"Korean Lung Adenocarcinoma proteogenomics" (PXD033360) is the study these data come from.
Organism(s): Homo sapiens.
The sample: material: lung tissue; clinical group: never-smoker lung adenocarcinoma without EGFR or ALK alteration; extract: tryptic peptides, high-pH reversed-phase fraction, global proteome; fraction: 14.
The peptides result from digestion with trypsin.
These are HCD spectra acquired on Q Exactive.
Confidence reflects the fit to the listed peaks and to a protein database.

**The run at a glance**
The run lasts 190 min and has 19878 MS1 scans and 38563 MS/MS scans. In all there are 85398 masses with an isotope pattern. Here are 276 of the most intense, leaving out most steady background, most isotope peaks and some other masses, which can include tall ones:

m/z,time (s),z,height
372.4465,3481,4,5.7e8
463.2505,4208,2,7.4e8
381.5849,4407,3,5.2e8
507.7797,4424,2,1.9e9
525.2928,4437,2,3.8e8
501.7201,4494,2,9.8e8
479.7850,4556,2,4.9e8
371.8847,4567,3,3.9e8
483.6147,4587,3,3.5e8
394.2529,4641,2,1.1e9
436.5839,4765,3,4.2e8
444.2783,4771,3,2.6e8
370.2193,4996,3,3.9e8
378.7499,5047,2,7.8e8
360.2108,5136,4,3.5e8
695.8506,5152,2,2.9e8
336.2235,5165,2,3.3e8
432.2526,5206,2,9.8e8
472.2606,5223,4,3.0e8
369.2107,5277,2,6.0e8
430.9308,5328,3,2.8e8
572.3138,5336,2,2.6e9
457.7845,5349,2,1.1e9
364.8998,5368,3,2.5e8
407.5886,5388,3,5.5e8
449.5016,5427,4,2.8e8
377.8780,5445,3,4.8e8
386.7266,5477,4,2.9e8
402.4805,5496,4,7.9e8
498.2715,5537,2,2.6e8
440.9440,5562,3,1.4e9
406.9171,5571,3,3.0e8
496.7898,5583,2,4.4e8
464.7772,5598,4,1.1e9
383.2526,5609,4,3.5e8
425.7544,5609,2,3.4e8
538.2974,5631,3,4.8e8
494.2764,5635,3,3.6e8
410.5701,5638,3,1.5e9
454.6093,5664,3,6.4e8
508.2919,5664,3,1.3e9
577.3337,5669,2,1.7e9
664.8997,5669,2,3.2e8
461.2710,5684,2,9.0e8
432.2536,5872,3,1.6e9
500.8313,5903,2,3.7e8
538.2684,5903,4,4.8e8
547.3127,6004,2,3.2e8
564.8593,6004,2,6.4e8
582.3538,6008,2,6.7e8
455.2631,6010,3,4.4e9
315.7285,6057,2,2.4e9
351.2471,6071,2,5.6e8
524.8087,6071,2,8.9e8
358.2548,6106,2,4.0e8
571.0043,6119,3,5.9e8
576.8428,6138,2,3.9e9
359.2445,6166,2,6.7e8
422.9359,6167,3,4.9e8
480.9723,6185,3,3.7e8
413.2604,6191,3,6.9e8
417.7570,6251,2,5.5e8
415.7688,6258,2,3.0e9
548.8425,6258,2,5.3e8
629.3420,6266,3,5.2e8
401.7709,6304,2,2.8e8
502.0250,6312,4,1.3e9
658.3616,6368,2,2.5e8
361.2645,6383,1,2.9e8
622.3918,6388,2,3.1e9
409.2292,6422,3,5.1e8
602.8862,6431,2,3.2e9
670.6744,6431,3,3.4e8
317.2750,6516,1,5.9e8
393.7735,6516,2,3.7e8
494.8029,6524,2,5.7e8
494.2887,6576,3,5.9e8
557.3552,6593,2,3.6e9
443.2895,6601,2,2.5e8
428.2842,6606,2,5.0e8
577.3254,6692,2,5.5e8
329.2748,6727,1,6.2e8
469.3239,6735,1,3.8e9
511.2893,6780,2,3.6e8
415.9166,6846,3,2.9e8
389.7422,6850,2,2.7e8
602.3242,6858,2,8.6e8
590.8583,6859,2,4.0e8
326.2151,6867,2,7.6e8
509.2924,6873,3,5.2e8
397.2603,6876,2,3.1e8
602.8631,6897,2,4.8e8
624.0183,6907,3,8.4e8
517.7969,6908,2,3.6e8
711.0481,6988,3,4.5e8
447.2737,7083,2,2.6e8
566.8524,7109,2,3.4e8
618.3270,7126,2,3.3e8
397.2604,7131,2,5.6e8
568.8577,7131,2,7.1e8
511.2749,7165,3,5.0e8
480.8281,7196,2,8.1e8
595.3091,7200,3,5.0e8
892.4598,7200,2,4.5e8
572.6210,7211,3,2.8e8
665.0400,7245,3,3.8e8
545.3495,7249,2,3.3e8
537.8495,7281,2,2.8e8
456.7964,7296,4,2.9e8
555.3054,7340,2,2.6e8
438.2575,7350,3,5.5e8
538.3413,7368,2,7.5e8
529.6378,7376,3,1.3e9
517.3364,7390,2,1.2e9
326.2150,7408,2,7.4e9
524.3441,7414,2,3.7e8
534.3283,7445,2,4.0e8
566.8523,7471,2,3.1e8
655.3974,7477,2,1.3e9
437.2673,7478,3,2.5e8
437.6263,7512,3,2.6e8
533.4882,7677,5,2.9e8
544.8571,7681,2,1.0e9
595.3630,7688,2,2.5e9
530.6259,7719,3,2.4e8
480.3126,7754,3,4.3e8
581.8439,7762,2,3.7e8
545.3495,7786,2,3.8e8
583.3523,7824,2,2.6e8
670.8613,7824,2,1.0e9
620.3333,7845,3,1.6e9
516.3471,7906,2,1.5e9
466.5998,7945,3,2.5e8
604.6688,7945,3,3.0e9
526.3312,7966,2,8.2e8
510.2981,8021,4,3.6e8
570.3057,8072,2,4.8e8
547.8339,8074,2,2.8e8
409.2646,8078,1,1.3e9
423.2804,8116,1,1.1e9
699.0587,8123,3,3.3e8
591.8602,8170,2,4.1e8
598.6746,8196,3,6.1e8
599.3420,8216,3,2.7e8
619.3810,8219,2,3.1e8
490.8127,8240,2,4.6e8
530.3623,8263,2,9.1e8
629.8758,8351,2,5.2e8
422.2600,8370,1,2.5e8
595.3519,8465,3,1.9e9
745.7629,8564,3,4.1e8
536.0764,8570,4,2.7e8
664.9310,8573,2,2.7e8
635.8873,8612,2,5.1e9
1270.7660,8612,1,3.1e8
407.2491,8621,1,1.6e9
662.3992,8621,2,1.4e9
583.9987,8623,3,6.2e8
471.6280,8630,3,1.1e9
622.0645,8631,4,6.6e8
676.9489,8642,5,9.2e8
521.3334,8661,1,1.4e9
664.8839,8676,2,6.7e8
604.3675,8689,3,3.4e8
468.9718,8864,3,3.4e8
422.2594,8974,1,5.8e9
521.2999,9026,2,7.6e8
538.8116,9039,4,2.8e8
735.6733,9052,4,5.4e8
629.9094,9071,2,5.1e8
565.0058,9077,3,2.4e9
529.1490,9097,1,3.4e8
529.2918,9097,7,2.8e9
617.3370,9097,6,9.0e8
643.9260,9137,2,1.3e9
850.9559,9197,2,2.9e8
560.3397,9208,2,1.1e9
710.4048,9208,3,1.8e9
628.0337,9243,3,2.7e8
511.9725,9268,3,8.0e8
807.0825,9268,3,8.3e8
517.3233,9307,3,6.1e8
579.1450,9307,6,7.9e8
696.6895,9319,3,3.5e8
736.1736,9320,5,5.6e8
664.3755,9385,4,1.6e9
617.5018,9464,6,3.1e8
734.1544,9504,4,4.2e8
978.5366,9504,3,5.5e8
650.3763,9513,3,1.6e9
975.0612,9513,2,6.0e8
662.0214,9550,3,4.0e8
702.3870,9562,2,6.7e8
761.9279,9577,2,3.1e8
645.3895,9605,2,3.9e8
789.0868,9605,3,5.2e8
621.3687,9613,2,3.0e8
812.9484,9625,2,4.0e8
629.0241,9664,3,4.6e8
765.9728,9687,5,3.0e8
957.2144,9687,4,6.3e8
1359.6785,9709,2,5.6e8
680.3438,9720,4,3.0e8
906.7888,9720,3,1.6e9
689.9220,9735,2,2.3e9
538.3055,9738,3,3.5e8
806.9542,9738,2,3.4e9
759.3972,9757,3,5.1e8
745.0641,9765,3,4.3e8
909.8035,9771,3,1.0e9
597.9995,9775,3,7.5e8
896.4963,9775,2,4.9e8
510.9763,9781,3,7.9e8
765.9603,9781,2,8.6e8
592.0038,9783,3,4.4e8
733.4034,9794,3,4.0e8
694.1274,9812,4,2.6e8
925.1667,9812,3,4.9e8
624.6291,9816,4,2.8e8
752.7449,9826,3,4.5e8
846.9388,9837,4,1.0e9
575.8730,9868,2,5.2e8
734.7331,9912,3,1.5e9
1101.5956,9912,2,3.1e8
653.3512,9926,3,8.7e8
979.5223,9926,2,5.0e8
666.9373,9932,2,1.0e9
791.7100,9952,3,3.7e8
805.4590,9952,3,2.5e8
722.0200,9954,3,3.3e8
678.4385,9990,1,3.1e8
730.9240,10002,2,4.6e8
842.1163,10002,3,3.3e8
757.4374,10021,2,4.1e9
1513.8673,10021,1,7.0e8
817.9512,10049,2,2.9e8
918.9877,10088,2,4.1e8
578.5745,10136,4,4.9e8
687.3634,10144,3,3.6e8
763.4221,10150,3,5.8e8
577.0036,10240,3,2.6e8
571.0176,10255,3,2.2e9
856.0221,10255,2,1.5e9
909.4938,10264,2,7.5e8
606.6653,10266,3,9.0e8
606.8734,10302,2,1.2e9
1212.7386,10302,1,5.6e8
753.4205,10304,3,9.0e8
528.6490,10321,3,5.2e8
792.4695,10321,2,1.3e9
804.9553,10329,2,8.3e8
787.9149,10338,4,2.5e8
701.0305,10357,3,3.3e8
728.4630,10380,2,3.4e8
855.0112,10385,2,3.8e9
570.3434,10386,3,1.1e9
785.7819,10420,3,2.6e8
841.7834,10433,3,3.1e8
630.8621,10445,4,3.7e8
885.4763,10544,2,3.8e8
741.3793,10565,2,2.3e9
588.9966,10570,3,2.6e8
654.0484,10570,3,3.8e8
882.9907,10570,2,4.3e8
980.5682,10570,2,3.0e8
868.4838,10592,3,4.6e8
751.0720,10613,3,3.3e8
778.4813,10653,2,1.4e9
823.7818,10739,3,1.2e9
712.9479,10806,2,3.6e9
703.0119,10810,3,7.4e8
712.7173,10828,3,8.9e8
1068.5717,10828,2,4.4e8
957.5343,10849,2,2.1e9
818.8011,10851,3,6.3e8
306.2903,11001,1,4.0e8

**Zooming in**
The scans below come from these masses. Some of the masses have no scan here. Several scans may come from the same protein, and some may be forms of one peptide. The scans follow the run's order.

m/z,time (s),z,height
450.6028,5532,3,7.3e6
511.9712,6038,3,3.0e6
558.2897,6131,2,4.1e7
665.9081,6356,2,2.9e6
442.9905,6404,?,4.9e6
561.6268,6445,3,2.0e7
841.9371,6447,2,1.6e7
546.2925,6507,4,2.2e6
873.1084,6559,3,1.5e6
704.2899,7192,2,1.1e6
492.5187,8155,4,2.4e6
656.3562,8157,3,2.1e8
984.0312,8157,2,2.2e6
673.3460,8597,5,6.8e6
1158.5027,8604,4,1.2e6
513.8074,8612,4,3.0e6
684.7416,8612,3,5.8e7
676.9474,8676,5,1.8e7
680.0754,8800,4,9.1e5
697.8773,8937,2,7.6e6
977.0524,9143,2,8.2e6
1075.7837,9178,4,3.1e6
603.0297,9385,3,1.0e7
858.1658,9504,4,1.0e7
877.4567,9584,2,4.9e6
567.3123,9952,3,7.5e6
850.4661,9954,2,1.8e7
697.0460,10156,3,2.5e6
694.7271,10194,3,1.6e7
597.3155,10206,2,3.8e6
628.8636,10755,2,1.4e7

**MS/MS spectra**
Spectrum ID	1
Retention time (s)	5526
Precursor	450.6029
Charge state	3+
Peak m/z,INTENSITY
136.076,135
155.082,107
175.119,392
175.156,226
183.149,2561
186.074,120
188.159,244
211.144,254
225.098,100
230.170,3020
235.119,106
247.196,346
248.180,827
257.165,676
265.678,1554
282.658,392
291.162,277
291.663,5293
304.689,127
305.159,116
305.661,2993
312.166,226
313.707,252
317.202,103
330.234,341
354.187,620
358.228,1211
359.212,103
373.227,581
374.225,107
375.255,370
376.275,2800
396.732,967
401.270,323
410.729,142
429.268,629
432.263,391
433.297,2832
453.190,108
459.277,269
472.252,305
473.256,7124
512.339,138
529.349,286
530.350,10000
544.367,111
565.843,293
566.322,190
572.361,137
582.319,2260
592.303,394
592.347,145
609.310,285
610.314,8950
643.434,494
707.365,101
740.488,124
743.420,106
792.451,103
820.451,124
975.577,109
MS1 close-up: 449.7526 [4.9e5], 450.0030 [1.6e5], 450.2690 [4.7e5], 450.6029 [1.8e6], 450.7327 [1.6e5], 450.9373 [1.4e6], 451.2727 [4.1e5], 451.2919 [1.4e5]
Candidate: [+229.1629]-QDHPLPGK[+229.1629]
Probability correct: 99%
Peak identities: 530.350 [y3] | 610.314 [b3] | 473.256 [b2] | 230.170 [whole tag] | 305.661 [b3(2+)] | 433.297 [y2] | 376.275 [y1] | 183.149 [internal PL-28] | 582.319 [a3] | 265.678 [y3(2+)] | 358.228 [b1] | 257.165 [y3-17(2+)] | 354.187 [b4(2+)] | 643.434 [y4] | 592.303 [b3-18] | 330.234 [a1] | 211.144 [internal PL] | 313.707 [y4-17(2+)] | 410.729 [b5(2+)] | 512.339 [y3-18] | 820.451 [b5] | 740.488 [y5] | 155.082 [internal PG] | 235.119 [internal HP] | 792.451 [a5] | 707.365 [b4]

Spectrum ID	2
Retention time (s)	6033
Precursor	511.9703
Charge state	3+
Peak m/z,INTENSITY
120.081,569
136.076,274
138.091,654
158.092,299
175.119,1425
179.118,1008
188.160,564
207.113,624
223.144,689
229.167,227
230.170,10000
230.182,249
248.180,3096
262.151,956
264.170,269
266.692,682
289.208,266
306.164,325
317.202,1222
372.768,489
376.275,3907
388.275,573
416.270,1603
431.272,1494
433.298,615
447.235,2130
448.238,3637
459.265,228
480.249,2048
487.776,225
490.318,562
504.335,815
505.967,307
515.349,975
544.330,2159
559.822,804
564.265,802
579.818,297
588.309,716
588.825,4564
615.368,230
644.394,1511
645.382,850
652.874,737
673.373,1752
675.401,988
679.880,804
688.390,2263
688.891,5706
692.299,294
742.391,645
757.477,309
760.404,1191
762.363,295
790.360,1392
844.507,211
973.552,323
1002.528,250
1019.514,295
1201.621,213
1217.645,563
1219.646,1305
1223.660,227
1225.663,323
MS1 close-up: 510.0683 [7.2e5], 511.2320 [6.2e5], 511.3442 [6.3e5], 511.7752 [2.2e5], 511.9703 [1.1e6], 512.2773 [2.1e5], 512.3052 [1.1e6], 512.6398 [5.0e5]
Candidate: [+229.1629]-SVQESLERK[+229.1629]
Probability correct: 99%
Peak identities: 230.170 [whole tag] | 376.275 [y1] | 544.330 [b3] | 673.373 [b4] | 416.270 [b2] | 644.394 [y3-17] | 431.272 [y5(2+)] | 317.202 [b1] | 760.404 [b5] | 515.349 [y2-17] | 645.382 [a4] | 559.822 [y7(2+)] | 266.692 [y2(2+)] | 742.391 [b5-18] | 388.275 [a2] | 973.552 [y6-17] | 757.477 [y4-17] | 505.967 [p-18(3+)] | 579.818 [b8(2+)] | 289.208 [a1] | 1002.528 [b7] | 844.507 [y5-17]

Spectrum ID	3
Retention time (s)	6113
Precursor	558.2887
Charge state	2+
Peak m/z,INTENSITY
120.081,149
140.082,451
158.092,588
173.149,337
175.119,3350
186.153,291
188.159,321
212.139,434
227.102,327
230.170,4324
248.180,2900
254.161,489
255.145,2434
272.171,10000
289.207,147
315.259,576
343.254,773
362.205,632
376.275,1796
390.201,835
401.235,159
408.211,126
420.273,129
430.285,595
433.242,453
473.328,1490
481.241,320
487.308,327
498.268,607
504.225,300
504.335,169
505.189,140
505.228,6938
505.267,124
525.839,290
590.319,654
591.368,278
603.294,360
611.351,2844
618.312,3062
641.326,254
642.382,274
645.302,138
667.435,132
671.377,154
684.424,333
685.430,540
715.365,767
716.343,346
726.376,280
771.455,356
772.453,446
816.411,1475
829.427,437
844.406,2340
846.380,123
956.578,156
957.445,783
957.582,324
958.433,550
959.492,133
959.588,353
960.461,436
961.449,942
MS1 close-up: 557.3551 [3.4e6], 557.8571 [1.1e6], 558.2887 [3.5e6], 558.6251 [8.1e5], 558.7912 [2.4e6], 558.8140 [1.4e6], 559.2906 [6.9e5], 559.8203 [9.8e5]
Candidate: [+229.1629]-C[+57.0215]DLPEPR
Probability correct: 99%
Peak identities: 272.171 [y2] | 505.228 [b2] | 230.170 [whole tag] | 175.119 [y1] | 618.312 [b3] | 611.351 [y5] | 255.145 [y2-17] | 844.406 [b5] | 816.411 [a5] | 390.201 [b1] | 715.365 [b4] | 590.319 [a3] | 362.205 [a1] | 498.268 [y4] | 158.092 [y1-17] | 254.161 [y2-18] | 227.102 [internal PE] | 481.241 [y4-17] | 726.376 [y6]

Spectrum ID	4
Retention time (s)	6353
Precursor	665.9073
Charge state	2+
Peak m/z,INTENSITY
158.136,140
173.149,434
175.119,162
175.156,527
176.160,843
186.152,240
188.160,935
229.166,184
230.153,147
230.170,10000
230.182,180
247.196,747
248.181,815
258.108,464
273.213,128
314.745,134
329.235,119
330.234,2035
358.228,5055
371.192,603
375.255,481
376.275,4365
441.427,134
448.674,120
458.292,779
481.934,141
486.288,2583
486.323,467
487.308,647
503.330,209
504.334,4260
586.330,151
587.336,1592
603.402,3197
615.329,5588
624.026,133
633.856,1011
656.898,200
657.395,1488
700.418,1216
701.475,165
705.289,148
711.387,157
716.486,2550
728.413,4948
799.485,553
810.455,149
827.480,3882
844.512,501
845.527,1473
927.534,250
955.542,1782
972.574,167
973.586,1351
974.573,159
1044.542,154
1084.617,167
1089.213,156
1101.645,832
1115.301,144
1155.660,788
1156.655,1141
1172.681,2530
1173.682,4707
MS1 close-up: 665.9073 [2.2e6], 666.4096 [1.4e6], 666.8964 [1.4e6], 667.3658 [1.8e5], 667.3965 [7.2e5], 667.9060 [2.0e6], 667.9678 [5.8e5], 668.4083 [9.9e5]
Candidate: [+229.1629]-QQELVQK[+229.1629]
Probability correct: 99%
Peak identities: 230.170 [whole tag] | 615.329 [b3] | 358.228 [b1] | 728.413 [b4] | 376.275 [y1] | 504.334 [y2] | 827.480 [b5] | 603.402 [y3] | 486.288 [b2] | 716.486 [y4] | 330.234 [a1] | 955.542 [b6] | 587.336 [a3] | 657.395 [p-17(2+)] | 845.527 [y5] | 973.586 [y6] | 700.418 [a4] | 458.292 [a2] | 487.308 [y2-17] | 371.192 [internal QEL] | 799.485 [a5] | 486.323 [y2-18] | 258.108 [internal QE] | 656.898 [p-18(2+)] | 711.387 [b4-17] | 810.455 [b5-17]

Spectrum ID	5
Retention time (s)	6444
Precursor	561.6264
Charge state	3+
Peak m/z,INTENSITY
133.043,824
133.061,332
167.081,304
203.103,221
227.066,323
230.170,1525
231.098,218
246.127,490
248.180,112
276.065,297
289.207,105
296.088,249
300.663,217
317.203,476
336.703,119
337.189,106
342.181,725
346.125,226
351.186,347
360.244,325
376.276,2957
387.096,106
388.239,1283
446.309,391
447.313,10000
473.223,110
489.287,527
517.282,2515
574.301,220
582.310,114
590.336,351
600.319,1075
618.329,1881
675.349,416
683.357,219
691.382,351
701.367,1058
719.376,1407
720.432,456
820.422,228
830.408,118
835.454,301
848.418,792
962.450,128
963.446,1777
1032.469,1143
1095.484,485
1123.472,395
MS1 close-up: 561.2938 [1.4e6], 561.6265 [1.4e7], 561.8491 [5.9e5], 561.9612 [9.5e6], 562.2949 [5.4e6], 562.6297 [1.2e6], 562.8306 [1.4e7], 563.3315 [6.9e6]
Candidate: [+229.1629]-SAETTEDC[+57.0215]IAK[+229.1629]
Probability correct: 99%
Peak identities: 447.313 [y2] | 376.276 [y1] | 517.282 [b3] | 618.329 [b4] | 963.446 [b7] | 230.170 [whole tag] | 719.376 [b5] | 388.239 [b2] | 600.319 [b4-18] | 701.367 [b5-18] | 133.043 [Imm-C(cam)] | 848.418 [b6] | 489.287 [a3] | 1095.484 [a8] | 317.203 [b1] | 720.432 [y4] | 1123.472 [b8] | 691.382 [a5] | 590.336 [a4] | 360.244 [a2] | 835.454 [y5] | 276.065 [internal DC[+57.0215]] | 820.422 [a6] | 346.125 [internal TED] | 203.103 [internal TT] | 231.098 [internal ET] | 830.408 [b6-18] | 289.207 [a1]

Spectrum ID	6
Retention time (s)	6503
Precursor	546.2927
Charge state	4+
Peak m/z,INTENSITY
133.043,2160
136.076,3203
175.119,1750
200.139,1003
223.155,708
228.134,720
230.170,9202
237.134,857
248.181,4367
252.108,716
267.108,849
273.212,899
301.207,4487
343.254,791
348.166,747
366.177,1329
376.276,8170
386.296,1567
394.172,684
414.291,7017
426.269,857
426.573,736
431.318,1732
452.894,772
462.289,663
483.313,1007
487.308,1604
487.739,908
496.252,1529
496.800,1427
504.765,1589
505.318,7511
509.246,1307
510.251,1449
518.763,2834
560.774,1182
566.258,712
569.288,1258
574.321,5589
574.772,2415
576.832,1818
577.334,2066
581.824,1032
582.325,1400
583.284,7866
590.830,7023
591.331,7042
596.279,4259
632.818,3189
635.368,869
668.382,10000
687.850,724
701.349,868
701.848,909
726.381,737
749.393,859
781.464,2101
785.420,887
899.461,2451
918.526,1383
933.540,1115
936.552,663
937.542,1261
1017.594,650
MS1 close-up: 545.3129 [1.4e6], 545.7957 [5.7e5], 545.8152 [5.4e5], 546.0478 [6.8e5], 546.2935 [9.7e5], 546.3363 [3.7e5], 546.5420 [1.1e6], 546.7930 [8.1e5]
Candidate: [+229.1629]-AIC[+57.0215]PNNHEVHIYEK[+229.1629]
Probability correct: 99%
Peak identities: 668.382 [y3] | 230.170 [whole tag] | 376.276 [y1] | 583.284 [b8(2+)] | 505.318 [y2] | 414.291 [b2] | 574.321 [b3] | 301.207 [b1] | 136.076 [Imm-Y] | 632.818 [b9(2+)] | 518.763 [b7(2+)] | 899.461 [b6] | 574.772 [b8-17(2+)] | 133.043 [Imm-C(cam)] | 781.464 [y4] | 487.308 [y2-18] | 386.296 [a2] | 510.251 [b7-17(2+)] | 918.526 [y5] | 366.177 [internal HEV] | 701.848 [b10(2+) isotope] | 273.212 [a1] | 785.420 [b5] | 701.349 [b10(2+)] | 237.134 [internal VH] | 267.108 [internal HE] | 348.166 [internal HEV-18] | 252.108 [internal NH] | 1017.594 [y6]

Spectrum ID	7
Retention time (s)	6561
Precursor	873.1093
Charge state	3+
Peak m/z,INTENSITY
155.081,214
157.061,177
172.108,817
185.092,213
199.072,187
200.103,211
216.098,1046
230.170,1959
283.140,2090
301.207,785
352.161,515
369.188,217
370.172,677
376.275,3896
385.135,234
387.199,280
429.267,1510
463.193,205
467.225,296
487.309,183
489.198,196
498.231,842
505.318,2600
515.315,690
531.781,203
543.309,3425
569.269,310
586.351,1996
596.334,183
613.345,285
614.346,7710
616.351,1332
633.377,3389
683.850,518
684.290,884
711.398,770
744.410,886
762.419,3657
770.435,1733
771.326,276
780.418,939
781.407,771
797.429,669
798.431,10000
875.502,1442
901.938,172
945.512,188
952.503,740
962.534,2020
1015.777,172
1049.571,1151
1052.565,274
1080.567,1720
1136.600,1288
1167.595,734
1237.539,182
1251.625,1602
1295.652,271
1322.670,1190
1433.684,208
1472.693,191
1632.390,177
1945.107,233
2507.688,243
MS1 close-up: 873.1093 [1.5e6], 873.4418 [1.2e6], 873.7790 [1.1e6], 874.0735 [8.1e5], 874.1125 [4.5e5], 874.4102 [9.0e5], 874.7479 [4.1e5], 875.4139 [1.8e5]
Candidate: [+229.1629]-AQNAPSPGQSQADSSSLEQEK[+229.1629]
Probability correct: 99%
Peak identities: 798.431 [b6] | 614.346 [b4] | 376.275 [y1] | 762.419 [y4] | 543.309 [b3] | 633.377 [y3] | 505.318 [y2] | 283.140 [internal NAP] | 962.534 [y6] | 586.351 [a4] | 230.170 [whole tag] | 770.435 [a6] | 1080.567 [b9] | 1251.625 [y9] | 429.267 [b2] | 875.502 [y5] | 616.351 [y3-17] | 1136.600 [y8] | 1322.670 [y10] | 1049.571 [y7] | 216.098 [internal QS] | 780.418 [b6-18] | 744.410 [y4-18] | 498.231 [internal PGQSQ] | 172.108 [internal QA-28] | 301.207 [b1] | 781.407 [b6-17] | 711.398 [b5] | 952.503 [b8] | 1167.595 [b10] | 515.315 [a3] | 370.172 [internal NAPS] | 569.269 [internal PGQSQA] | 467.225 [internal PSPGQ] | 1052.565 [a9] | 1295.652 [b11] | 155.081 [internal PG] | 185.092 [internal PS] | 200.103 [internal QA] | 1433.684 [y11-17] | 945.512 [y6-17] | 596.334 [b4-18] | 487.309 [y2-18] | 901.938 [y15-17(2+)]

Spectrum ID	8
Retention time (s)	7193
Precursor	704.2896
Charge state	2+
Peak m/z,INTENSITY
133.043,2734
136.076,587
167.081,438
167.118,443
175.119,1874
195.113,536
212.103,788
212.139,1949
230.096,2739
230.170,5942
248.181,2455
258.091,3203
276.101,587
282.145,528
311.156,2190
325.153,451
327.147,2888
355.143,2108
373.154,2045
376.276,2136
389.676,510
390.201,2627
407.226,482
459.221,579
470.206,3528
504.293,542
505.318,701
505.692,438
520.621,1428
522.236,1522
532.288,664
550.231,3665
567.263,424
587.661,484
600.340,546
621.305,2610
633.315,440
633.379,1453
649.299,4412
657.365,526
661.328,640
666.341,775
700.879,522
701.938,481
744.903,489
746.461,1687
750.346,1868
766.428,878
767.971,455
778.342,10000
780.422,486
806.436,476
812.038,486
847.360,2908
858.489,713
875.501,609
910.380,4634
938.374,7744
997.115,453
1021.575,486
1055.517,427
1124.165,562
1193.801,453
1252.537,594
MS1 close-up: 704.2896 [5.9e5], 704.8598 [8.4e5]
Candidate: [+229.1629]-C[+57.0215]C[+57.0215]VEC[+57.0215]PPC[+57.0215]P
Probability correct: 99%
Peak identities: 778.342 [b4] | 938.374 [b5] | 230.170 [whole tag] | 910.380 [a5] | 649.299 [b3] | 550.231 [b2] | 470.206 [y4] | 258.091 [y2-18] | 133.043 [Imm-C(cam)] | 390.201 [b1] | 621.305 [a3] | 355.143 [y3-18] | 373.154 [y3] | 750.346 [a4] | 522.236 [a2] | 276.101 [y2]

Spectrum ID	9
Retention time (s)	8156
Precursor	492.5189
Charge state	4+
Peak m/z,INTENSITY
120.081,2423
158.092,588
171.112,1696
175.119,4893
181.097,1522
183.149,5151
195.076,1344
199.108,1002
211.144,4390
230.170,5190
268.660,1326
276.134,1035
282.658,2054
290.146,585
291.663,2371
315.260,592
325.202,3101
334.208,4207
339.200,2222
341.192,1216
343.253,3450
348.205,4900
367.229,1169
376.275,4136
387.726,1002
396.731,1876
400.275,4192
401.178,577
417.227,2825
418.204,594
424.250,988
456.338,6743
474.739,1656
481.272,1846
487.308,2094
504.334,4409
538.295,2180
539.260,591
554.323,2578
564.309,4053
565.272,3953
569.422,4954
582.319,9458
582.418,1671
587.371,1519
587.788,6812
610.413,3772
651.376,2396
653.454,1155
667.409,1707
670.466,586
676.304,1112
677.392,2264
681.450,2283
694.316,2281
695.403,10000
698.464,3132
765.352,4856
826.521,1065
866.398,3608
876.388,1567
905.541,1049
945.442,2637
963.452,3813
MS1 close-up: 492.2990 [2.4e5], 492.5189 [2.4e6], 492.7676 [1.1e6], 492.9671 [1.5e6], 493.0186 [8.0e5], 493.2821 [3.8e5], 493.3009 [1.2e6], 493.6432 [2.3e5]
Candidate: [+229.1629]-HGGTIPIVPTAEFQDR
Probability correct: 99%
Peak identities: 695.403 [b5] | 582.319 [b4] | 230.170 [whole tag] | 183.149 [internal IP-28] | 348.205 [b5(2+)] | 175.119 [y1] | 765.352 [y6] | 211.144 [internal IP] | 564.309 [b4-18] | 565.272 [y4] | 963.452 [y8] | 866.398 [y7] | 945.442 [y8-18] | 554.323 [a4] | 120.081 [Imm-F] | 291.663 [b4(2+)] | 694.316 [y5] | 677.392 [b5-18] | 339.200 [b5-18(2+)] | 282.658 [b4-18(2+)] | 396.731 [b6(2+)] | 481.272 [b3] | 667.409 [a5] | 171.112 [internal PT-28] | 181.097 [internal PT-18] | 367.229 [b1] | 676.304 [y5-18] | 905.541 [b7] | 276.134 [internal FQ] | 387.726 [b6-18(2+)] | 199.108 [internal PT] | 424.250 [b2] | 418.204 [y3] | 158.092 [y1-17] | 290.146 [y2] | 401.178 [y3-17]

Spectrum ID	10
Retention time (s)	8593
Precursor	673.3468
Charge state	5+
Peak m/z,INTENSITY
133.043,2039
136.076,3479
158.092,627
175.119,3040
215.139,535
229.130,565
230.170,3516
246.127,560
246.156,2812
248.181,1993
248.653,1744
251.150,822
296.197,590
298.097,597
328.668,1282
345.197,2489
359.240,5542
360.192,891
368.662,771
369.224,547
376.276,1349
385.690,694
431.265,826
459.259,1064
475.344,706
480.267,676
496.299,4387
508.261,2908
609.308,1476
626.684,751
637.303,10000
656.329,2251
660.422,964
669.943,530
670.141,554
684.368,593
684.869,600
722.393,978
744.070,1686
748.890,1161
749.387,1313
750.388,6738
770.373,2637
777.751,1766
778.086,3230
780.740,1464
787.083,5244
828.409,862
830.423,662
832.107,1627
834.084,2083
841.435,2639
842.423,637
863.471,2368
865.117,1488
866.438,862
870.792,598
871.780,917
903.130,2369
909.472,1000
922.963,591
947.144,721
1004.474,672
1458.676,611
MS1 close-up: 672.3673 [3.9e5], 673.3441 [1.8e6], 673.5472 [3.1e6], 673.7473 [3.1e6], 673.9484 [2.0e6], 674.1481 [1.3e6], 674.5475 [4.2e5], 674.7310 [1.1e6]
Candidate: [+229.1629]-DYELLC[+57.0215]LD[-18.0106]GTRK[+229.1629]PVEEYANC[+57.0215]HLAR
Probability correct: 65%
Runners-up: [+229.1629]-DYELLC[+57.0215]LDGT[-18.0106]RK[+229.1629]PVEEYANC[+57.0215]HLAR (confidence 10%)
Peak identities (top candidate): 637.303 [b3] | 750.388 [b4] | 359.240 [y3] | 787.083 [b16(3+)] | 496.299 [y4] | 230.170 [whole tag] | 136.076 [Imm-Y] | 175.119 [y1] | 508.261 [b2] | 246.156 [y2] | 841.435 [b17(3+)] | 770.373 [y6] | 345.197 [b1] | 903.130 [b19(3+)] | 863.471 [b5] | 656.329 [y5] | 834.084 [y19(3+)] | 133.043 [Imm-C(cam)] | 248.653 [y4(2+)] | 744.070 [b15(3+)] | 865.117 [b18(3+)] | 609.308 [a3] | 780.740 [y18(3+)] | 328.668 [y5(2+)] | 909.472 [y21(3+)] | 722.393 [a4] | 871.780 [y20(3+)] | 251.150 [internal HL] | 385.690 [y6(2+)] | 480.267 [a2] | 1004.474 [y8] | 158.092 [y1-17] | 1458.676 [y12] | 298.097 [internal C[+57.0215]H] | 229.130 [y2-17] | 670.141 [p-17(5+) isotope] | 669.943 [p-17(5+)]

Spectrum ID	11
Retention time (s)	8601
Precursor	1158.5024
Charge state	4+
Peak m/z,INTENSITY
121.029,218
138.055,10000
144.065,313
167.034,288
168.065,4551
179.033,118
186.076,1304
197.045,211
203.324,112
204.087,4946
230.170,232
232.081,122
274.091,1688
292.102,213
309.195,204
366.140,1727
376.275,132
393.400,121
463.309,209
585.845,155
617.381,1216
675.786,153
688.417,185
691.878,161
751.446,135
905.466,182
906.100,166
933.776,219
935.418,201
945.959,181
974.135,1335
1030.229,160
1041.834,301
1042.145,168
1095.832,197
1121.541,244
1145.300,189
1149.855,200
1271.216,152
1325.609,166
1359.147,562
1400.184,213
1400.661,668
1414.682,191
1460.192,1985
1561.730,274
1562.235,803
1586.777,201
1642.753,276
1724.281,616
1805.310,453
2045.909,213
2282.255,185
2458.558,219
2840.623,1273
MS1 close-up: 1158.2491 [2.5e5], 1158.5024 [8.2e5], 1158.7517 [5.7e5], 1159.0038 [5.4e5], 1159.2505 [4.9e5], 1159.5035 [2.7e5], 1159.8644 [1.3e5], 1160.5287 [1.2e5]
Candidate: [+229.1629]-IN[+1913.6770]HC[+57.0215]RFDEFFSEGC[+57.0215]APGSK[+229.1629] via the M+1 peak
Probability correct: 90%
Peak identities: 138.055 [HexNAc fragment] | 204.087 [HexNAc] | 168.065 [HexNAc-2H2O] | 1460.192 [Y1(2+)] | 366.140 [HexHexNAc] | 274.091 [NeuAc-H2O] | 186.076 [HexNAc-H2O] | 617.381 [y4] | 1562.235 [Y2(2+) isotope] | 144.065 [HexNAc fragment] | 1561.730 [Y2(2+)] | 1121.541 [y9] | 230.170 [whole tag] | 292.102 [NeuAc] | 463.309 [y2] | 309.195 [y4(2+)] | 688.417 [y5] | 905.466 [y7] | 906.100 [Y0(3+)] | 376.275 [y1]

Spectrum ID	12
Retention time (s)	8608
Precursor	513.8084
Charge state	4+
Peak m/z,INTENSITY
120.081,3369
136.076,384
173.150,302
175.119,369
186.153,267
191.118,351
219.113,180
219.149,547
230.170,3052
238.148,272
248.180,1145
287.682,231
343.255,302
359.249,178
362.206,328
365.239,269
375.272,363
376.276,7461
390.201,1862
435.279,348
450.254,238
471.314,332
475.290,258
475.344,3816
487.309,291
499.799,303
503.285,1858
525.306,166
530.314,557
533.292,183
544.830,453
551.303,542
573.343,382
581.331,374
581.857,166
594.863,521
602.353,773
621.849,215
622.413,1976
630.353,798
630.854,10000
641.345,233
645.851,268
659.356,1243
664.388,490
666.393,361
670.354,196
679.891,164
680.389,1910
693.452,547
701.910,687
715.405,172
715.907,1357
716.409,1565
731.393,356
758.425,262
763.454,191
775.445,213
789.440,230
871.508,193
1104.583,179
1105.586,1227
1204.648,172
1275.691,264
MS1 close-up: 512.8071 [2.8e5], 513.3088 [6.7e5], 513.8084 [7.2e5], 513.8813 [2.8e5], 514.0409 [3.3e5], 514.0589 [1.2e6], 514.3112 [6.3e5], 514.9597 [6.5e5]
Candidate: [+229.1629]-C[+57.0215]LVEK[+229.1629]GDVAFVK[+229.1629]
Probability correct: 99%
Peak identities: 630.854 [b7(2+)] | 376.276 [y1] | 475.344 [y2] | 120.081 [Imm-F] | 230.170 [whole tag] | 622.413 [y3] | 680.389 [b8(2+)] | 390.201 [b1] | 503.285 [b2] | 716.409 [b9(2+) isotope] | 715.907 [b9(2+)] | 659.356 [internal EK[+229.1629]GD] | 602.353 [b3] | 530.314 [internal K[+229.1629]GD] | 693.452 [y4] | 544.830 [b5(2+)] | 573.343 [b6(2+)] | 731.393 [b4] | 191.118 [internal AF-28] | 362.206 [a1] | 487.309 [internal EK[+229.1629]] | 475.290 [a2] | 789.440 [b10(2+)] | 621.849 [b7-18(2+)] | 219.113 [internal AF] | 359.249 [y1-17]

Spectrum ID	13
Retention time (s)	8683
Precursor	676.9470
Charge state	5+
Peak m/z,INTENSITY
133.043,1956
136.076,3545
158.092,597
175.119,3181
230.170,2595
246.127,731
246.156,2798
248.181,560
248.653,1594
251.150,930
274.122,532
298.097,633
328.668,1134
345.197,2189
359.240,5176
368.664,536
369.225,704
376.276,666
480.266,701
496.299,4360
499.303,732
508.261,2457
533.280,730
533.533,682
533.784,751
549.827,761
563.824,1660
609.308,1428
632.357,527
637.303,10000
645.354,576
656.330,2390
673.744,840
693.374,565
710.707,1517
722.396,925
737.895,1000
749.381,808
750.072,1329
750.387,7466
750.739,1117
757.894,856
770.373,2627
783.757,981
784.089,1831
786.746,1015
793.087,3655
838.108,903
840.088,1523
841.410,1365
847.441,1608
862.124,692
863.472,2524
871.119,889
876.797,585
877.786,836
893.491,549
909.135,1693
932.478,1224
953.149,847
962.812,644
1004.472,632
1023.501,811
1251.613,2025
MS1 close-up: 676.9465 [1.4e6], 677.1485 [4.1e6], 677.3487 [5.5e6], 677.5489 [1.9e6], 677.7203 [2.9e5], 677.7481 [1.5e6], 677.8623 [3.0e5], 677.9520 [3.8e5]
Candidate: [+229.1629]-DYELLC[+57.0215]LDGTRK[+229.1629]PVEEYANC[+57.0215]HLAR
Probability correct: 99%
Peak identities: 637.303 [b3] | 750.387 [b4] | 359.240 [y3] | 496.299 [y4] | 793.087 [b16(3+)] | 136.076 [Imm-Y] | 175.119 [y1] | 246.156 [y2] | 770.373 [y6] | 230.170 [whole tag] | 863.472 [b5] | 508.261 [b2] | 656.330 [y5] | 345.197 [b1] | 1251.613 [b8] | 133.043 [Imm-C(cam)] | 909.135 [b19(3+)] | 847.441 [b17(3+)] | 248.653 [y4(2+)] | 840.088 [y19(3+)] | 710.707 [y16(3+)] | 609.308 [a3] | 841.410 [y7] | 750.072 [b15(3+)] | 328.668 [y5(2+)] | 786.746 [y18(3+)] | 251.150 [internal HL] | 722.396 [a4] | 871.119 [b18(3+)] | 877.786 [y20(3+)] | 1023.501 [b6] | 246.127 [internal LC[+57.0215]-28] | 480.266 [a2] | 298.097 [internal C[+57.0215]H] | 1004.472 [y8] | 158.092 [y1-17] | 274.122 [internal LC[+57.0215]]

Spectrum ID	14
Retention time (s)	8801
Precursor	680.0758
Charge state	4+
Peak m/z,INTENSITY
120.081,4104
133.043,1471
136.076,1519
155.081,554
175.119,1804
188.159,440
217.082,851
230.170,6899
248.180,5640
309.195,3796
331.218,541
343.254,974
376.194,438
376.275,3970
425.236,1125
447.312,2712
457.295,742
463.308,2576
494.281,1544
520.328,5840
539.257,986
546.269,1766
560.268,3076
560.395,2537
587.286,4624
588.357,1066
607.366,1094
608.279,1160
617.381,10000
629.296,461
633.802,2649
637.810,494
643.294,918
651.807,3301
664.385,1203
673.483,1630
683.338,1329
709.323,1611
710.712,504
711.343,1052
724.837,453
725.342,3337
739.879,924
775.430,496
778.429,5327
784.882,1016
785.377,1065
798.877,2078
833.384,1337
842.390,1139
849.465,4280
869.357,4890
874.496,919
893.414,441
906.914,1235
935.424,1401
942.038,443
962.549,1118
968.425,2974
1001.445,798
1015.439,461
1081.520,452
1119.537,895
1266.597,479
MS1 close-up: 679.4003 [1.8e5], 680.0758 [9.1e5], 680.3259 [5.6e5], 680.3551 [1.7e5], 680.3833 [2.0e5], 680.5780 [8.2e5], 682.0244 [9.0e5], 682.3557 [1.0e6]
Candidate: [+229.1629]-IN[+0.9840]HC[+57.0215]RFDEFFSEGC[+57.0215]APGSK[+229.1629]
Probability correct: 85%
Peak identities: 617.381 [y4] | 230.170 [whole tag] | 520.328 [y3] | 587.286 [b7(2+)] | 120.081 [Imm-F] | 376.275 [y1] | 309.195 [y4(2+)] | 725.342 [b9(2+)] | 651.807 [b8(2+)] | 463.308 [y2] | 798.877 [b10(2+)] | 133.043 [Imm-C(cam)] | 935.424 [b13(2+)] | 833.384 [b11-18(2+)] | 906.914 [b12(2+)] | 842.390 [b11(2+)] | 343.254 [b1] | 643.294 [b8-17(2+)] | 217.082 [internal SE] | 155.081 [internal PG] | 1015.439 [b14(2+)]

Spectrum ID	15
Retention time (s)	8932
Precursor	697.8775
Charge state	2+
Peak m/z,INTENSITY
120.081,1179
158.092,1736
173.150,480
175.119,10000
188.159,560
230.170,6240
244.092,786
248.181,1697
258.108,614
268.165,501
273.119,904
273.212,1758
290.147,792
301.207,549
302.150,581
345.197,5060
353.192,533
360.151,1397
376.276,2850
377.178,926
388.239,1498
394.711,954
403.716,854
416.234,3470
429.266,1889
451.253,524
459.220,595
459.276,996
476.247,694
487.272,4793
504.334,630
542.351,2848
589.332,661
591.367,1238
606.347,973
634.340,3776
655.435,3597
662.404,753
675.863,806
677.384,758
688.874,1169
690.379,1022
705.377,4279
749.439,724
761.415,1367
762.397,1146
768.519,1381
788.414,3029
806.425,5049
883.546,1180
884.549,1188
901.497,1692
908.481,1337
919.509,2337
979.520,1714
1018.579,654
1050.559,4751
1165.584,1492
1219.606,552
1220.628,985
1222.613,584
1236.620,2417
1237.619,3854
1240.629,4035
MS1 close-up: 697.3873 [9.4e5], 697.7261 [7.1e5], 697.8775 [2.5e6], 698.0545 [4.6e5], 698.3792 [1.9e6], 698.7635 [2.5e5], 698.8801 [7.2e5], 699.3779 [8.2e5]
Candidate: [+229.1629]-DAAFATLVSDR
Probability correct: 99%
Peak identities: 175.119 [y1] | 230.170 [whole tag] | 345.197 [b1] | 806.425 [b6] | 487.272 [b3] | 1050.559 [y10] | 705.377 [b5] | 634.340 [b4] | 416.234 [b2] | 788.414 [b6-18] | 919.509 [b7] | 158.092 [y1-17] | 979.520 [y9] | 901.497 [b7-18] | 388.239 [a2] | 360.151 [y3-17] | 761.415 [y7] | 908.481 [y8] | 120.081 [Imm-F] | 688.874 [p-18(2+)] | 690.379 [y6] | 459.276 [a3] | 1220.628 [b10] | 606.347 [a4] | 377.178 [y3] | 273.119 [y2-17] | 290.147 [y2] | 677.384 [a5] | 476.247 [y4] | 589.332 [y5] | 1018.579 [b8] | 459.220 [y4-17]

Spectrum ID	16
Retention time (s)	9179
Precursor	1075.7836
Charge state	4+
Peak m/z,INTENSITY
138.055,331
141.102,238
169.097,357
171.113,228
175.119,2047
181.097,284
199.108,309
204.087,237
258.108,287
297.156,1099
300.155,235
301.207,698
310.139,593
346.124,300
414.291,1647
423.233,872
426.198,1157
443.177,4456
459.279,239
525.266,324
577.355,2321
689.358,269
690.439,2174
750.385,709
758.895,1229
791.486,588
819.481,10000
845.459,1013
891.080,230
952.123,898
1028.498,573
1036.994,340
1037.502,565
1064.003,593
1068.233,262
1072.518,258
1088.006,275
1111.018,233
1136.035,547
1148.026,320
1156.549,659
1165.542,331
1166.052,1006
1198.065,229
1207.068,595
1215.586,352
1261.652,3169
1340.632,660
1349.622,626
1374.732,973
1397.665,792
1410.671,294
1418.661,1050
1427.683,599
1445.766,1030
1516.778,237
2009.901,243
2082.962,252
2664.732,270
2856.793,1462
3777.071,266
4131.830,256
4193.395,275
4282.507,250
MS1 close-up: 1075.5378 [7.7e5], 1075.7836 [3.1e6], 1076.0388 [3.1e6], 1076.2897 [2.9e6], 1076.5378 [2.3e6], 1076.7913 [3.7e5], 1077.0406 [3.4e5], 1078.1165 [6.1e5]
Candidate: [+229.1629]-ALYLEPTEDLAPAQEVGEAPSQEDERSALDVASEQRR via the M+1 peak
Probability correct: 85%
Peak identities: 819.481 [b5] | 443.177 [internal PTED] | 1261.652 [b9] | 577.355 [b3] | 690.439 [b4] | 175.119 [y1] | 414.291 [b2] | 758.895 [y13(2+)] | 426.198 [internal PAQE] | 297.156 [internal PAQ] | 1445.766 [b11] | 845.459 [y7] | 1166.052 [y21(2+) isotope] | 1374.732 [b10] | 952.123 [y26(3+)] | 423.233 [y7(2+)] | 750.385 [y13-17(2+)] | 301.207 [b1] | 1156.549 [y21-18(2+)] | 1427.683 [y26(2+)] | 1064.003 [y19-17(2+)] | 791.486 [a5] | 1037.502 [y18(2+) isotope] | 169.097 [internal AP] | 1036.994 [y18(2+)] | 1165.542 [y21(2+)] | 525.266 [internal PAQEV] | 199.108 [internal PT] | 346.124 [internal TED] | 258.108 [internal QE] | 181.097 [internal PT-18] | 1072.518 [y19(2+)] | 459.279 [y3] | 141.102 [internal AP-28] | 1516.778 [y13] | 300.155 [internal DLA] | 171.113 [internal VA]

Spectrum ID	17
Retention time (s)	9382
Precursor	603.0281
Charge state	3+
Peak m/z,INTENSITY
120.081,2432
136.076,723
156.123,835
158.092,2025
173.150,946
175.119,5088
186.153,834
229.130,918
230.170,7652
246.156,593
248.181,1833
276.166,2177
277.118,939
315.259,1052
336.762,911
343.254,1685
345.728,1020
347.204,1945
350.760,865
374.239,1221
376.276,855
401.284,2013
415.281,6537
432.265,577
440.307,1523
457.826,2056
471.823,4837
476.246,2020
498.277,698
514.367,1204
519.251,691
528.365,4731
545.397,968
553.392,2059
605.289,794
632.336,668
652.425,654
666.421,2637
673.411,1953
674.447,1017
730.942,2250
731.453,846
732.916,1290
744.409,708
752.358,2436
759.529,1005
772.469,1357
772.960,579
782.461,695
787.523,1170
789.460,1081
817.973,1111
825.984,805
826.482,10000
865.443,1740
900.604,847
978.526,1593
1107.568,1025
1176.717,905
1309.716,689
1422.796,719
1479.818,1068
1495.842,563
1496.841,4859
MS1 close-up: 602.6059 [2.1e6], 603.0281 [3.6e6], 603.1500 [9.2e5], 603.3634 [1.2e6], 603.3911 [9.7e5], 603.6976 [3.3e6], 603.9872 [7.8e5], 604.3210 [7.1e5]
Candidate: [+229.1629]-LK[+229.1629]ELIFEETAR
Probability correct: 99%
Peak identities: 230.170 [whole tag] | 415.281 [b3(2+)] | 175.119 [y1] | 471.823 [b4(2+)] | 528.365 [b5(2+)] | 666.421 [b7(2+)] | 752.358 [y6] | 120.081 [Imm-F] | 730.942 [b8(2+)] | 158.092 [y1-17] | 476.246 [y4] | 347.204 [y3] | 865.443 [y7] | 343.254 [b1] | 978.526 [y8] | 732.916 [y10(2+)] | 315.259 [a1] | 1107.568 [y9] | 277.118 [internal FE] | 229.130 [y2-17] | 350.760 [b2(2+)] | 605.289 [y5] | 246.156 [y2]

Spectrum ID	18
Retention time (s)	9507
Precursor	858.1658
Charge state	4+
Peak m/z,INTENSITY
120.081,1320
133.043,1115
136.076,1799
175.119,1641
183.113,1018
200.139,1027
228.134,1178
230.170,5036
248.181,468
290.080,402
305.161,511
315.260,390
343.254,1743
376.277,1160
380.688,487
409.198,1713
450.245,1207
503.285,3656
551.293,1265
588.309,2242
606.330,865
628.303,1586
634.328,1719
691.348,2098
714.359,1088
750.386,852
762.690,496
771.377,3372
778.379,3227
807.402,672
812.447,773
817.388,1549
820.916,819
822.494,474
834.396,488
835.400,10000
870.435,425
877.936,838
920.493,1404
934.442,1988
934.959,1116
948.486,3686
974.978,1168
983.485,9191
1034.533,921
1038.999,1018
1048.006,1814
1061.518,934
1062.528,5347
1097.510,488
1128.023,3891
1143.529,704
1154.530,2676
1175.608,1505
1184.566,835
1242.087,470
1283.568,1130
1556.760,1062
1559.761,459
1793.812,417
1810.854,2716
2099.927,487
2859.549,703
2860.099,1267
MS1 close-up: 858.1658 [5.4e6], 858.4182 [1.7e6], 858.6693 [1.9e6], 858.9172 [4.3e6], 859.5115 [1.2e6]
Candidate: [+229.1629]-LC[+57.0215]MGSGLNLC[+57.0215]EPNNK[+229.1629]EGYYGYTGAFR
Probability correct: 99%
Peak identities: 835.400 [b6] | 983.485 [y15(2+)] | 1062.528 [b8] | 230.170 [whole tag] | 1128.023 [y17(2+)] | 948.486 [b7] | 503.285 [b2] | 771.377 [y7] | 778.379 [b5] | 1154.530 [y10] | 691.348 [b4] | 934.442 [y8] | 1048.006 [y16(2+)] | 136.076 [Imm-Y] | 343.254 [b1] | 634.328 [b3] | 175.119 [y1] | 817.388 [b6-18] | 1175.608 [b9] | 920.493 [a7] | 120.081 [Imm-F] | 551.293 [y5] | 450.245 [y4] | 228.134 [internal LN] | 974.978 [y15-17(2+)] | 1283.568 [y11] | 934.959 [y14(2+)] | 133.043 [Imm-C(cam)] | 714.359 [y6] | 200.139 [internal LN-28] | 1038.999 [y16-18(2+)] | 1034.533 [a8] | 606.330 [a3] | 750.386 [a5] | 877.936 [y13(2+)] | 1184.566 [y18(2+)] | 820.916 [y12(2+)] | 812.447 [internal PNNK[+229.1629]E] | 807.402 [a6] | 305.161 [y2-17] | 1097.510 [y9] | 290.080 [internal C[+57.0215]E] | 315.260 [a1]

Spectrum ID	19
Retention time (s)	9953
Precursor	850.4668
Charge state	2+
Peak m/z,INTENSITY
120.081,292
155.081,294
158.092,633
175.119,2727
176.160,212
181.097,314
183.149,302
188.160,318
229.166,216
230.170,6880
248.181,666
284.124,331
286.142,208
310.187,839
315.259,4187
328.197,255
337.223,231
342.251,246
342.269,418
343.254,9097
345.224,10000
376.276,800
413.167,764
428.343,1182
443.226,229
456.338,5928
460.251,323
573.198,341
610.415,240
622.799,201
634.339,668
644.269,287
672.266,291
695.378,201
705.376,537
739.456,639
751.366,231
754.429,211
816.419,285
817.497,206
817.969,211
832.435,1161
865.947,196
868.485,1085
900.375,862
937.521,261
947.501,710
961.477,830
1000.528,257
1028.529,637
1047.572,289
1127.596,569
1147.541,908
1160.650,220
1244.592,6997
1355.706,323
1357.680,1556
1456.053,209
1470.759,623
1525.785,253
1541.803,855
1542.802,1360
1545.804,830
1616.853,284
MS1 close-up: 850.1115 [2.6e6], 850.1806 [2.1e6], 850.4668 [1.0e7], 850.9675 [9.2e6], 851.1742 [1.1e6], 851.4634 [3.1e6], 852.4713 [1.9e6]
Candidate: [+229.1629]-LLPGEEC[+57.0215]VLDGLR
Probability correct: 99%
Peak identities: 345.224 [y3] | 343.254 [b1] | 1244.592 [y11] | 230.170 [whole tag] | 456.338 [b2] | 315.259 [a1] | 175.119 [y1] | 1357.680 [y12] | 428.343 [a2] | 832.435 [y7] | 1147.541 [y10] | 961.477 [y8] | 413.167 [internal PGEE] | 739.456 [b5] | 1028.529 [b7] | 158.092 [y1-17] | 1127.596 [b8] | 573.198 [internal PGEEC[+57.0215]] | 284.124 [internal PGE] | 460.251 [y4] | 1355.706 [b10] | 155.081 [internal PG] | 672.266 [internal PGEEC[+57.0215]V] | 1000.528 [a7] | 328.197 [y3-17] | 610.415 [b4] | 443.226 [y4-17] | 286.142 [internal LDG] | 622.799 [y11(2+)]

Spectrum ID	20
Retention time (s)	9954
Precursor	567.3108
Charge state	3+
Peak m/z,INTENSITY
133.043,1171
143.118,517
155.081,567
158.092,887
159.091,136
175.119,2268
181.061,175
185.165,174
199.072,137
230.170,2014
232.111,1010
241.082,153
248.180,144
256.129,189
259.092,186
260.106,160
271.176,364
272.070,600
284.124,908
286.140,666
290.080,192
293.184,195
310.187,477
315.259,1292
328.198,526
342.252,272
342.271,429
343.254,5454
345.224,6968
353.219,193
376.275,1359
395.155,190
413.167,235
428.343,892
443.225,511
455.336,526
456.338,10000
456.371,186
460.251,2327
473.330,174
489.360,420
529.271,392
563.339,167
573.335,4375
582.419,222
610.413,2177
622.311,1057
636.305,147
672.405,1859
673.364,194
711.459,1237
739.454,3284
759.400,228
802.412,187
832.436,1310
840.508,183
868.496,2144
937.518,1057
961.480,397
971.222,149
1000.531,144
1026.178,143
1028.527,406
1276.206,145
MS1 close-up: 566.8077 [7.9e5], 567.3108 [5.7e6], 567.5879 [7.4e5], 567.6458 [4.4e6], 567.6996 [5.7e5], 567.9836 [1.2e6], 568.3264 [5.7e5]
Same neutral mass as scan 19, at another charge and at about the same time. Recurring here: scan 19's b4, b5, b7, y1, y3, y4, y7 and y8.
Candidate: [+229.1629]-LLPGEEC[+57.0215]VLDGLR
Probability correct: 99%
Peak identities: 456.338 [b2] | 345.224 [y3] | 343.254 [b1] | 573.335 [y5] | 739.454 [b5] | 460.251 [y4] | 175.119 [y1] | 610.413 [b4] | 868.496 [b6] | 230.170 [whole tag] | 672.405 [y6] | 832.436 [y7] | 315.259 [a1] | 711.459 [a5] | 133.043 [Imm-C(cam)] | 232.111 [internal C[+57.0215]V-28] | 284.124 [internal PGE] | 428.343 [a2] | 158.092 [y1-17] | 286.140 [internal LDG] | 272.070 [internal EC[+57.0215]-18] | 155.081 [internal PG] | 328.198 [y3-17] | 443.225 [y4-17] | 1028.527 [b7] | 961.480 [y8] | 271.176 [y2-17] | 413.167 [internal PGEE] | 582.419 [a4] | 290.080 [internal EC[+57.0215]] | 259.092 [internal EE] | 840.508 [a6] | 260.106 [internal C[+57.0215]V] | 241.082 [internal EE-18] | 1000.531 [a7]

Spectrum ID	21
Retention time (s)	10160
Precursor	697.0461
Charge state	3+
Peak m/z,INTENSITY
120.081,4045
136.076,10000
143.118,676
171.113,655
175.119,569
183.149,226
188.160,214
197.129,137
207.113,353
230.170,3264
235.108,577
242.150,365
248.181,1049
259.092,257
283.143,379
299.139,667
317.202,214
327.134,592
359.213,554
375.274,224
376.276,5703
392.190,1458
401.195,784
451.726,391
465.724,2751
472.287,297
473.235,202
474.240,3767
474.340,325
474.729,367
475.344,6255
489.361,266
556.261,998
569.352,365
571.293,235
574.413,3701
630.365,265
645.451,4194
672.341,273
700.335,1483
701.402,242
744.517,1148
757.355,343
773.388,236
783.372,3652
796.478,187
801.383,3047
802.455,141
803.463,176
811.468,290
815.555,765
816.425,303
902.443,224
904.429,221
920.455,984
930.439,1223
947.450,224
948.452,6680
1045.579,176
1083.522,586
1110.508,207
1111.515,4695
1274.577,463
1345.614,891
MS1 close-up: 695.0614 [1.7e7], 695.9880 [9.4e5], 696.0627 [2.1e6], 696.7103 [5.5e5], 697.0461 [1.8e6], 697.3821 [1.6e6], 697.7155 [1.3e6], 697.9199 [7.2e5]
Candidate: [+229.1629]-EDPQ[+0.9840]TFYYAVAVVK[+229.1629]
Probability correct: 99%
Peak identities: 136.076 [Imm-Y] | 948.452 [b6] | 475.344 [y2] | 376.276 [y1] | 1111.515 [b7] | 645.451 [y4] | 120.081 [Imm-F] | 474.240 [b2] | 574.413 [y3] | 783.372 [b5-18] | 230.170 [whole tag] | 801.383 [b5] | 700.335 [b4] | 930.439 [b6-18] | 744.517 [y5] | 920.455 [a6] | 1345.614 [b9] | 815.555 [y6] | 143.118 [internal AV-28] | 299.139 [internal YY-28] | 171.113 [internal AV] | 327.134 [internal YY] | 1083.522 [a7] | 235.108 [internal YA] | 359.213 [b1] | 1274.577 [b8] | 242.150 [internal AVA] | 207.113 [internal YA-28] | 672.341 [a4] | 773.388 [a5] | 571.293 [b3]

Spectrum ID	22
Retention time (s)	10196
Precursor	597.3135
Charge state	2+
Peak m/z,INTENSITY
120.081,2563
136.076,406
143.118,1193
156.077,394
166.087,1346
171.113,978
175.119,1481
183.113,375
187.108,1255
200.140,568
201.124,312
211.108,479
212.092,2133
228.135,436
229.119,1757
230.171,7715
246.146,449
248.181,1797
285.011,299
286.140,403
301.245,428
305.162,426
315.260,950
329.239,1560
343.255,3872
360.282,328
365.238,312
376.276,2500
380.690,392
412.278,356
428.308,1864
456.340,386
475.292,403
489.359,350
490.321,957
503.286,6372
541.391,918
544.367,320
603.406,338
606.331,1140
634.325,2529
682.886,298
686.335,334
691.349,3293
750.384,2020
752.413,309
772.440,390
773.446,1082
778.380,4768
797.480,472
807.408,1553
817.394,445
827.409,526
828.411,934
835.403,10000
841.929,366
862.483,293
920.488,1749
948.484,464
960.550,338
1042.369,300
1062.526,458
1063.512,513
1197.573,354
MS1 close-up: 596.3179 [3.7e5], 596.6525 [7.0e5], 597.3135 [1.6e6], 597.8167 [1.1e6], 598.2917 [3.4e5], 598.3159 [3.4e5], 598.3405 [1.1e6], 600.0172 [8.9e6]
Relative to scan 18, the neutral mass is about 2236.02 Da lighter. Recurring here: that scan's b1, b2, b3, b4, b5, b6, b7 and b8.
Candidate: [+229.1629]-LC[+57.0215]MGSGLNL
Probability correct: 99%
Peak identities: 835.403 [b6] | 230.171 [whole tag] | 503.286 [b2] | 778.380 [b5] | 343.255 [b1] | 691.349 [b4] | 634.325 [b3] | 750.384 [a5] | 229.119 [y2-17] | 920.488 [a7] | 807.408 [a6] | 143.118 [internal GL-28] | 606.331 [a3] | 171.113 [internal GL] | 315.260 [a1] | 948.484 [b7] | 1062.526 [b8] | 246.146 [y2] | 817.394 [b6-18] | 228.135 [y2-18] | 475.292 [a2]

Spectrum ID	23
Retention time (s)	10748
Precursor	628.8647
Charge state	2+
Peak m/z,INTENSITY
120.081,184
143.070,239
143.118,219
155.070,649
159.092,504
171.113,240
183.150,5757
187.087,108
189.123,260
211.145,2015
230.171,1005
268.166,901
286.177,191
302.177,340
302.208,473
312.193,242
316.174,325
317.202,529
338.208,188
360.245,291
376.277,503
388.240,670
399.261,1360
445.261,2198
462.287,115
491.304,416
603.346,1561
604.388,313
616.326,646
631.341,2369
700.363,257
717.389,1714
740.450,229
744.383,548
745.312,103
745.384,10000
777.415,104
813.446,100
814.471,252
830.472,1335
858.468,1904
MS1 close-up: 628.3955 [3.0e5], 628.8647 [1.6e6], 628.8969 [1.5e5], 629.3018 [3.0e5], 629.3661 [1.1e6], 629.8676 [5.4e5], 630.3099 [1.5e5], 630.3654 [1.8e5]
Candidate: [+229.1629]-SAGWNIPIGL
Probability correct: 99%
Peak identities: 745.384 [b5] | 183.150 [internal IP-28] | 631.341 [b4] | 445.261 [b3] | 211.145 [internal IP] | 858.468 [b6] | 717.389 [a5] | 603.346 [a4] | 399.261 [y4] | 830.472 [a6] | 230.171 [whole tag] | 268.166 [internal PIG] | 388.240 [b2] | 317.202 [b1] | 159.092 [Imm-W] | 302.208 [y3] | 360.245 [a2] | 189.123 [y2] | 171.113 [y2-18]

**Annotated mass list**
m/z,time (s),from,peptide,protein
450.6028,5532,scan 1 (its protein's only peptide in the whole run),[+229.1629]-QDHPLPGK[+229.1629],ANO1 (rests on one peptide)
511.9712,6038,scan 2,[+229.1629]-SVQESLERK[+229.1629],GLUD1 (or a close relative)
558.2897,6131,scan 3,[+229.1629]-C[+57.0215]DLPEPR,TF
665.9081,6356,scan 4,[+229.1629]-QQELVQK[+229.1629],SBF1
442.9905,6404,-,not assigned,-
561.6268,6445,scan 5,[+229.1629]-SAETTEDC[+57.0215]IAK[+229.1629],TF
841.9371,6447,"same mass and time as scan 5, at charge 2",[+229.1629]-SAETTEDC[+57.0215]IAK[+229.1629],TF
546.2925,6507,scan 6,[+229.1629]-AIC[+57.0215]PNNHEVHIYEK[+229.1629],ARPC1B
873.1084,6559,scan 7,[+229.1629]-AQNAPSPGQSQADSSSLEQEK[+229.1629],SBF1
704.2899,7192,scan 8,[+229.1629]-C[+57.0215]C[+57.0215]VEC[+57.0215]PPC[+57.0215]P,IGHG2
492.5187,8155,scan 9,[+229.1629]-HGGTIPIVPTAEFQDR,GLUD1
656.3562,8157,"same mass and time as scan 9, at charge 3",[+229.1629]-HGGTIPIVPTAEFQDR,GLUD1
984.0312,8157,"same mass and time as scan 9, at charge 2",[+229.1629]-HGGTIPIVPTAEFQDR,GLUD1
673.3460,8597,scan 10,[+229.1629]-DYELLC[+57.0215]LD[-18.0106]GTRK[+229.1629]PVEEYANC[+57.0215]HLAR (uncertain),"TF, if the peptide is right"
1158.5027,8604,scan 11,[+229.1629]-IN[+1913.6770]HC[+57.0215]RFDEFFSEGC[+57.0215]APGSK[+229.1629] via the M+1 peak,TF
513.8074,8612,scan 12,[+229.1629]-C[+57.0215]LVEK[+229.1629]GDVAFVK[+229.1629],TF
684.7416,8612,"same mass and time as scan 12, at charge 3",[+229.1629]-C[+57.0215]LVEK[+229.1629]GDVAFVK[+229.1629],TF
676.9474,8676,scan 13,[+229.1629]-DYELLC[+57.0215]LDGTRK[+229.1629]PVEEYANC[+57.0215]HLAR,TF
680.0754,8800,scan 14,[+229.1629]-IN[+0.9840]HC[+57.0215]RFDEFFSEGC[+57.0215]APGSK[+229.1629],TF
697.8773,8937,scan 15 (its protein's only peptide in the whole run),[+229.1629]-DAAFATLVSDR,NUP85 (rests on one peptide)
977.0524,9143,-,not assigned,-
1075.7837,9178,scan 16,[+229.1629]-ALYLEPTEDLAPAQEVGEAPSQEDERSALDVASEQRR via the M+1 peak,SBF1
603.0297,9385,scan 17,[+229.1629]-LK[+229.1629]ELIFEETAR,MAPK1
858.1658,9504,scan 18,[+229.1629]-LC[+57.0215]MGSGLNLC[+57.0215]EPNNK[+229.1629]EGYYGYTGAFR,TF
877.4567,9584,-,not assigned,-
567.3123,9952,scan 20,[+229.1629]-LLPGEEC[+57.0215]VLDGLR,SBF1
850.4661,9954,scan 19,[+229.1629]-LLPGEEC[+57.0215]VLDGLR,SBF1
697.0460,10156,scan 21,[+229.1629]-EDPQ[+0.9840]TFYYAVAVVK[+229.1629],TF
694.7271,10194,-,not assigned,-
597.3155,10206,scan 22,[+229.1629]-LC[+57.0215]MGSGLNL,TF
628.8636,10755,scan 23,[+229.1629]-SAGWNIPIGL,TF

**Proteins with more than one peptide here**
- Scans 2 and 9: 2 peptides of Glutamate dehydrogenase 1, mitochondrial (GLUD1, P00367). These scans cover residues 469-477 and 481-496 of its 558 residues. 1 of the peptides could also come from a close relative.
- Scans 3, 5, 11, 12, 13, 14, 18, 21, 22 and 23: 9 peptides of Serotransferrin (TF, P02787). These scans cover residues 108-121, 144-153, 156-162, 389-399, 490-508, 516-553 and 577-600 of its 698 residues. Scan 10 may belong here too.
- Scans 4, 7, 16, 19 and 20: 4 peptides of Myotubularin-related protein 5 (SBF1, O95248). These scans cover residues 697-733, 743-749, 890-902 and 1224-1244 of its 1868 residues.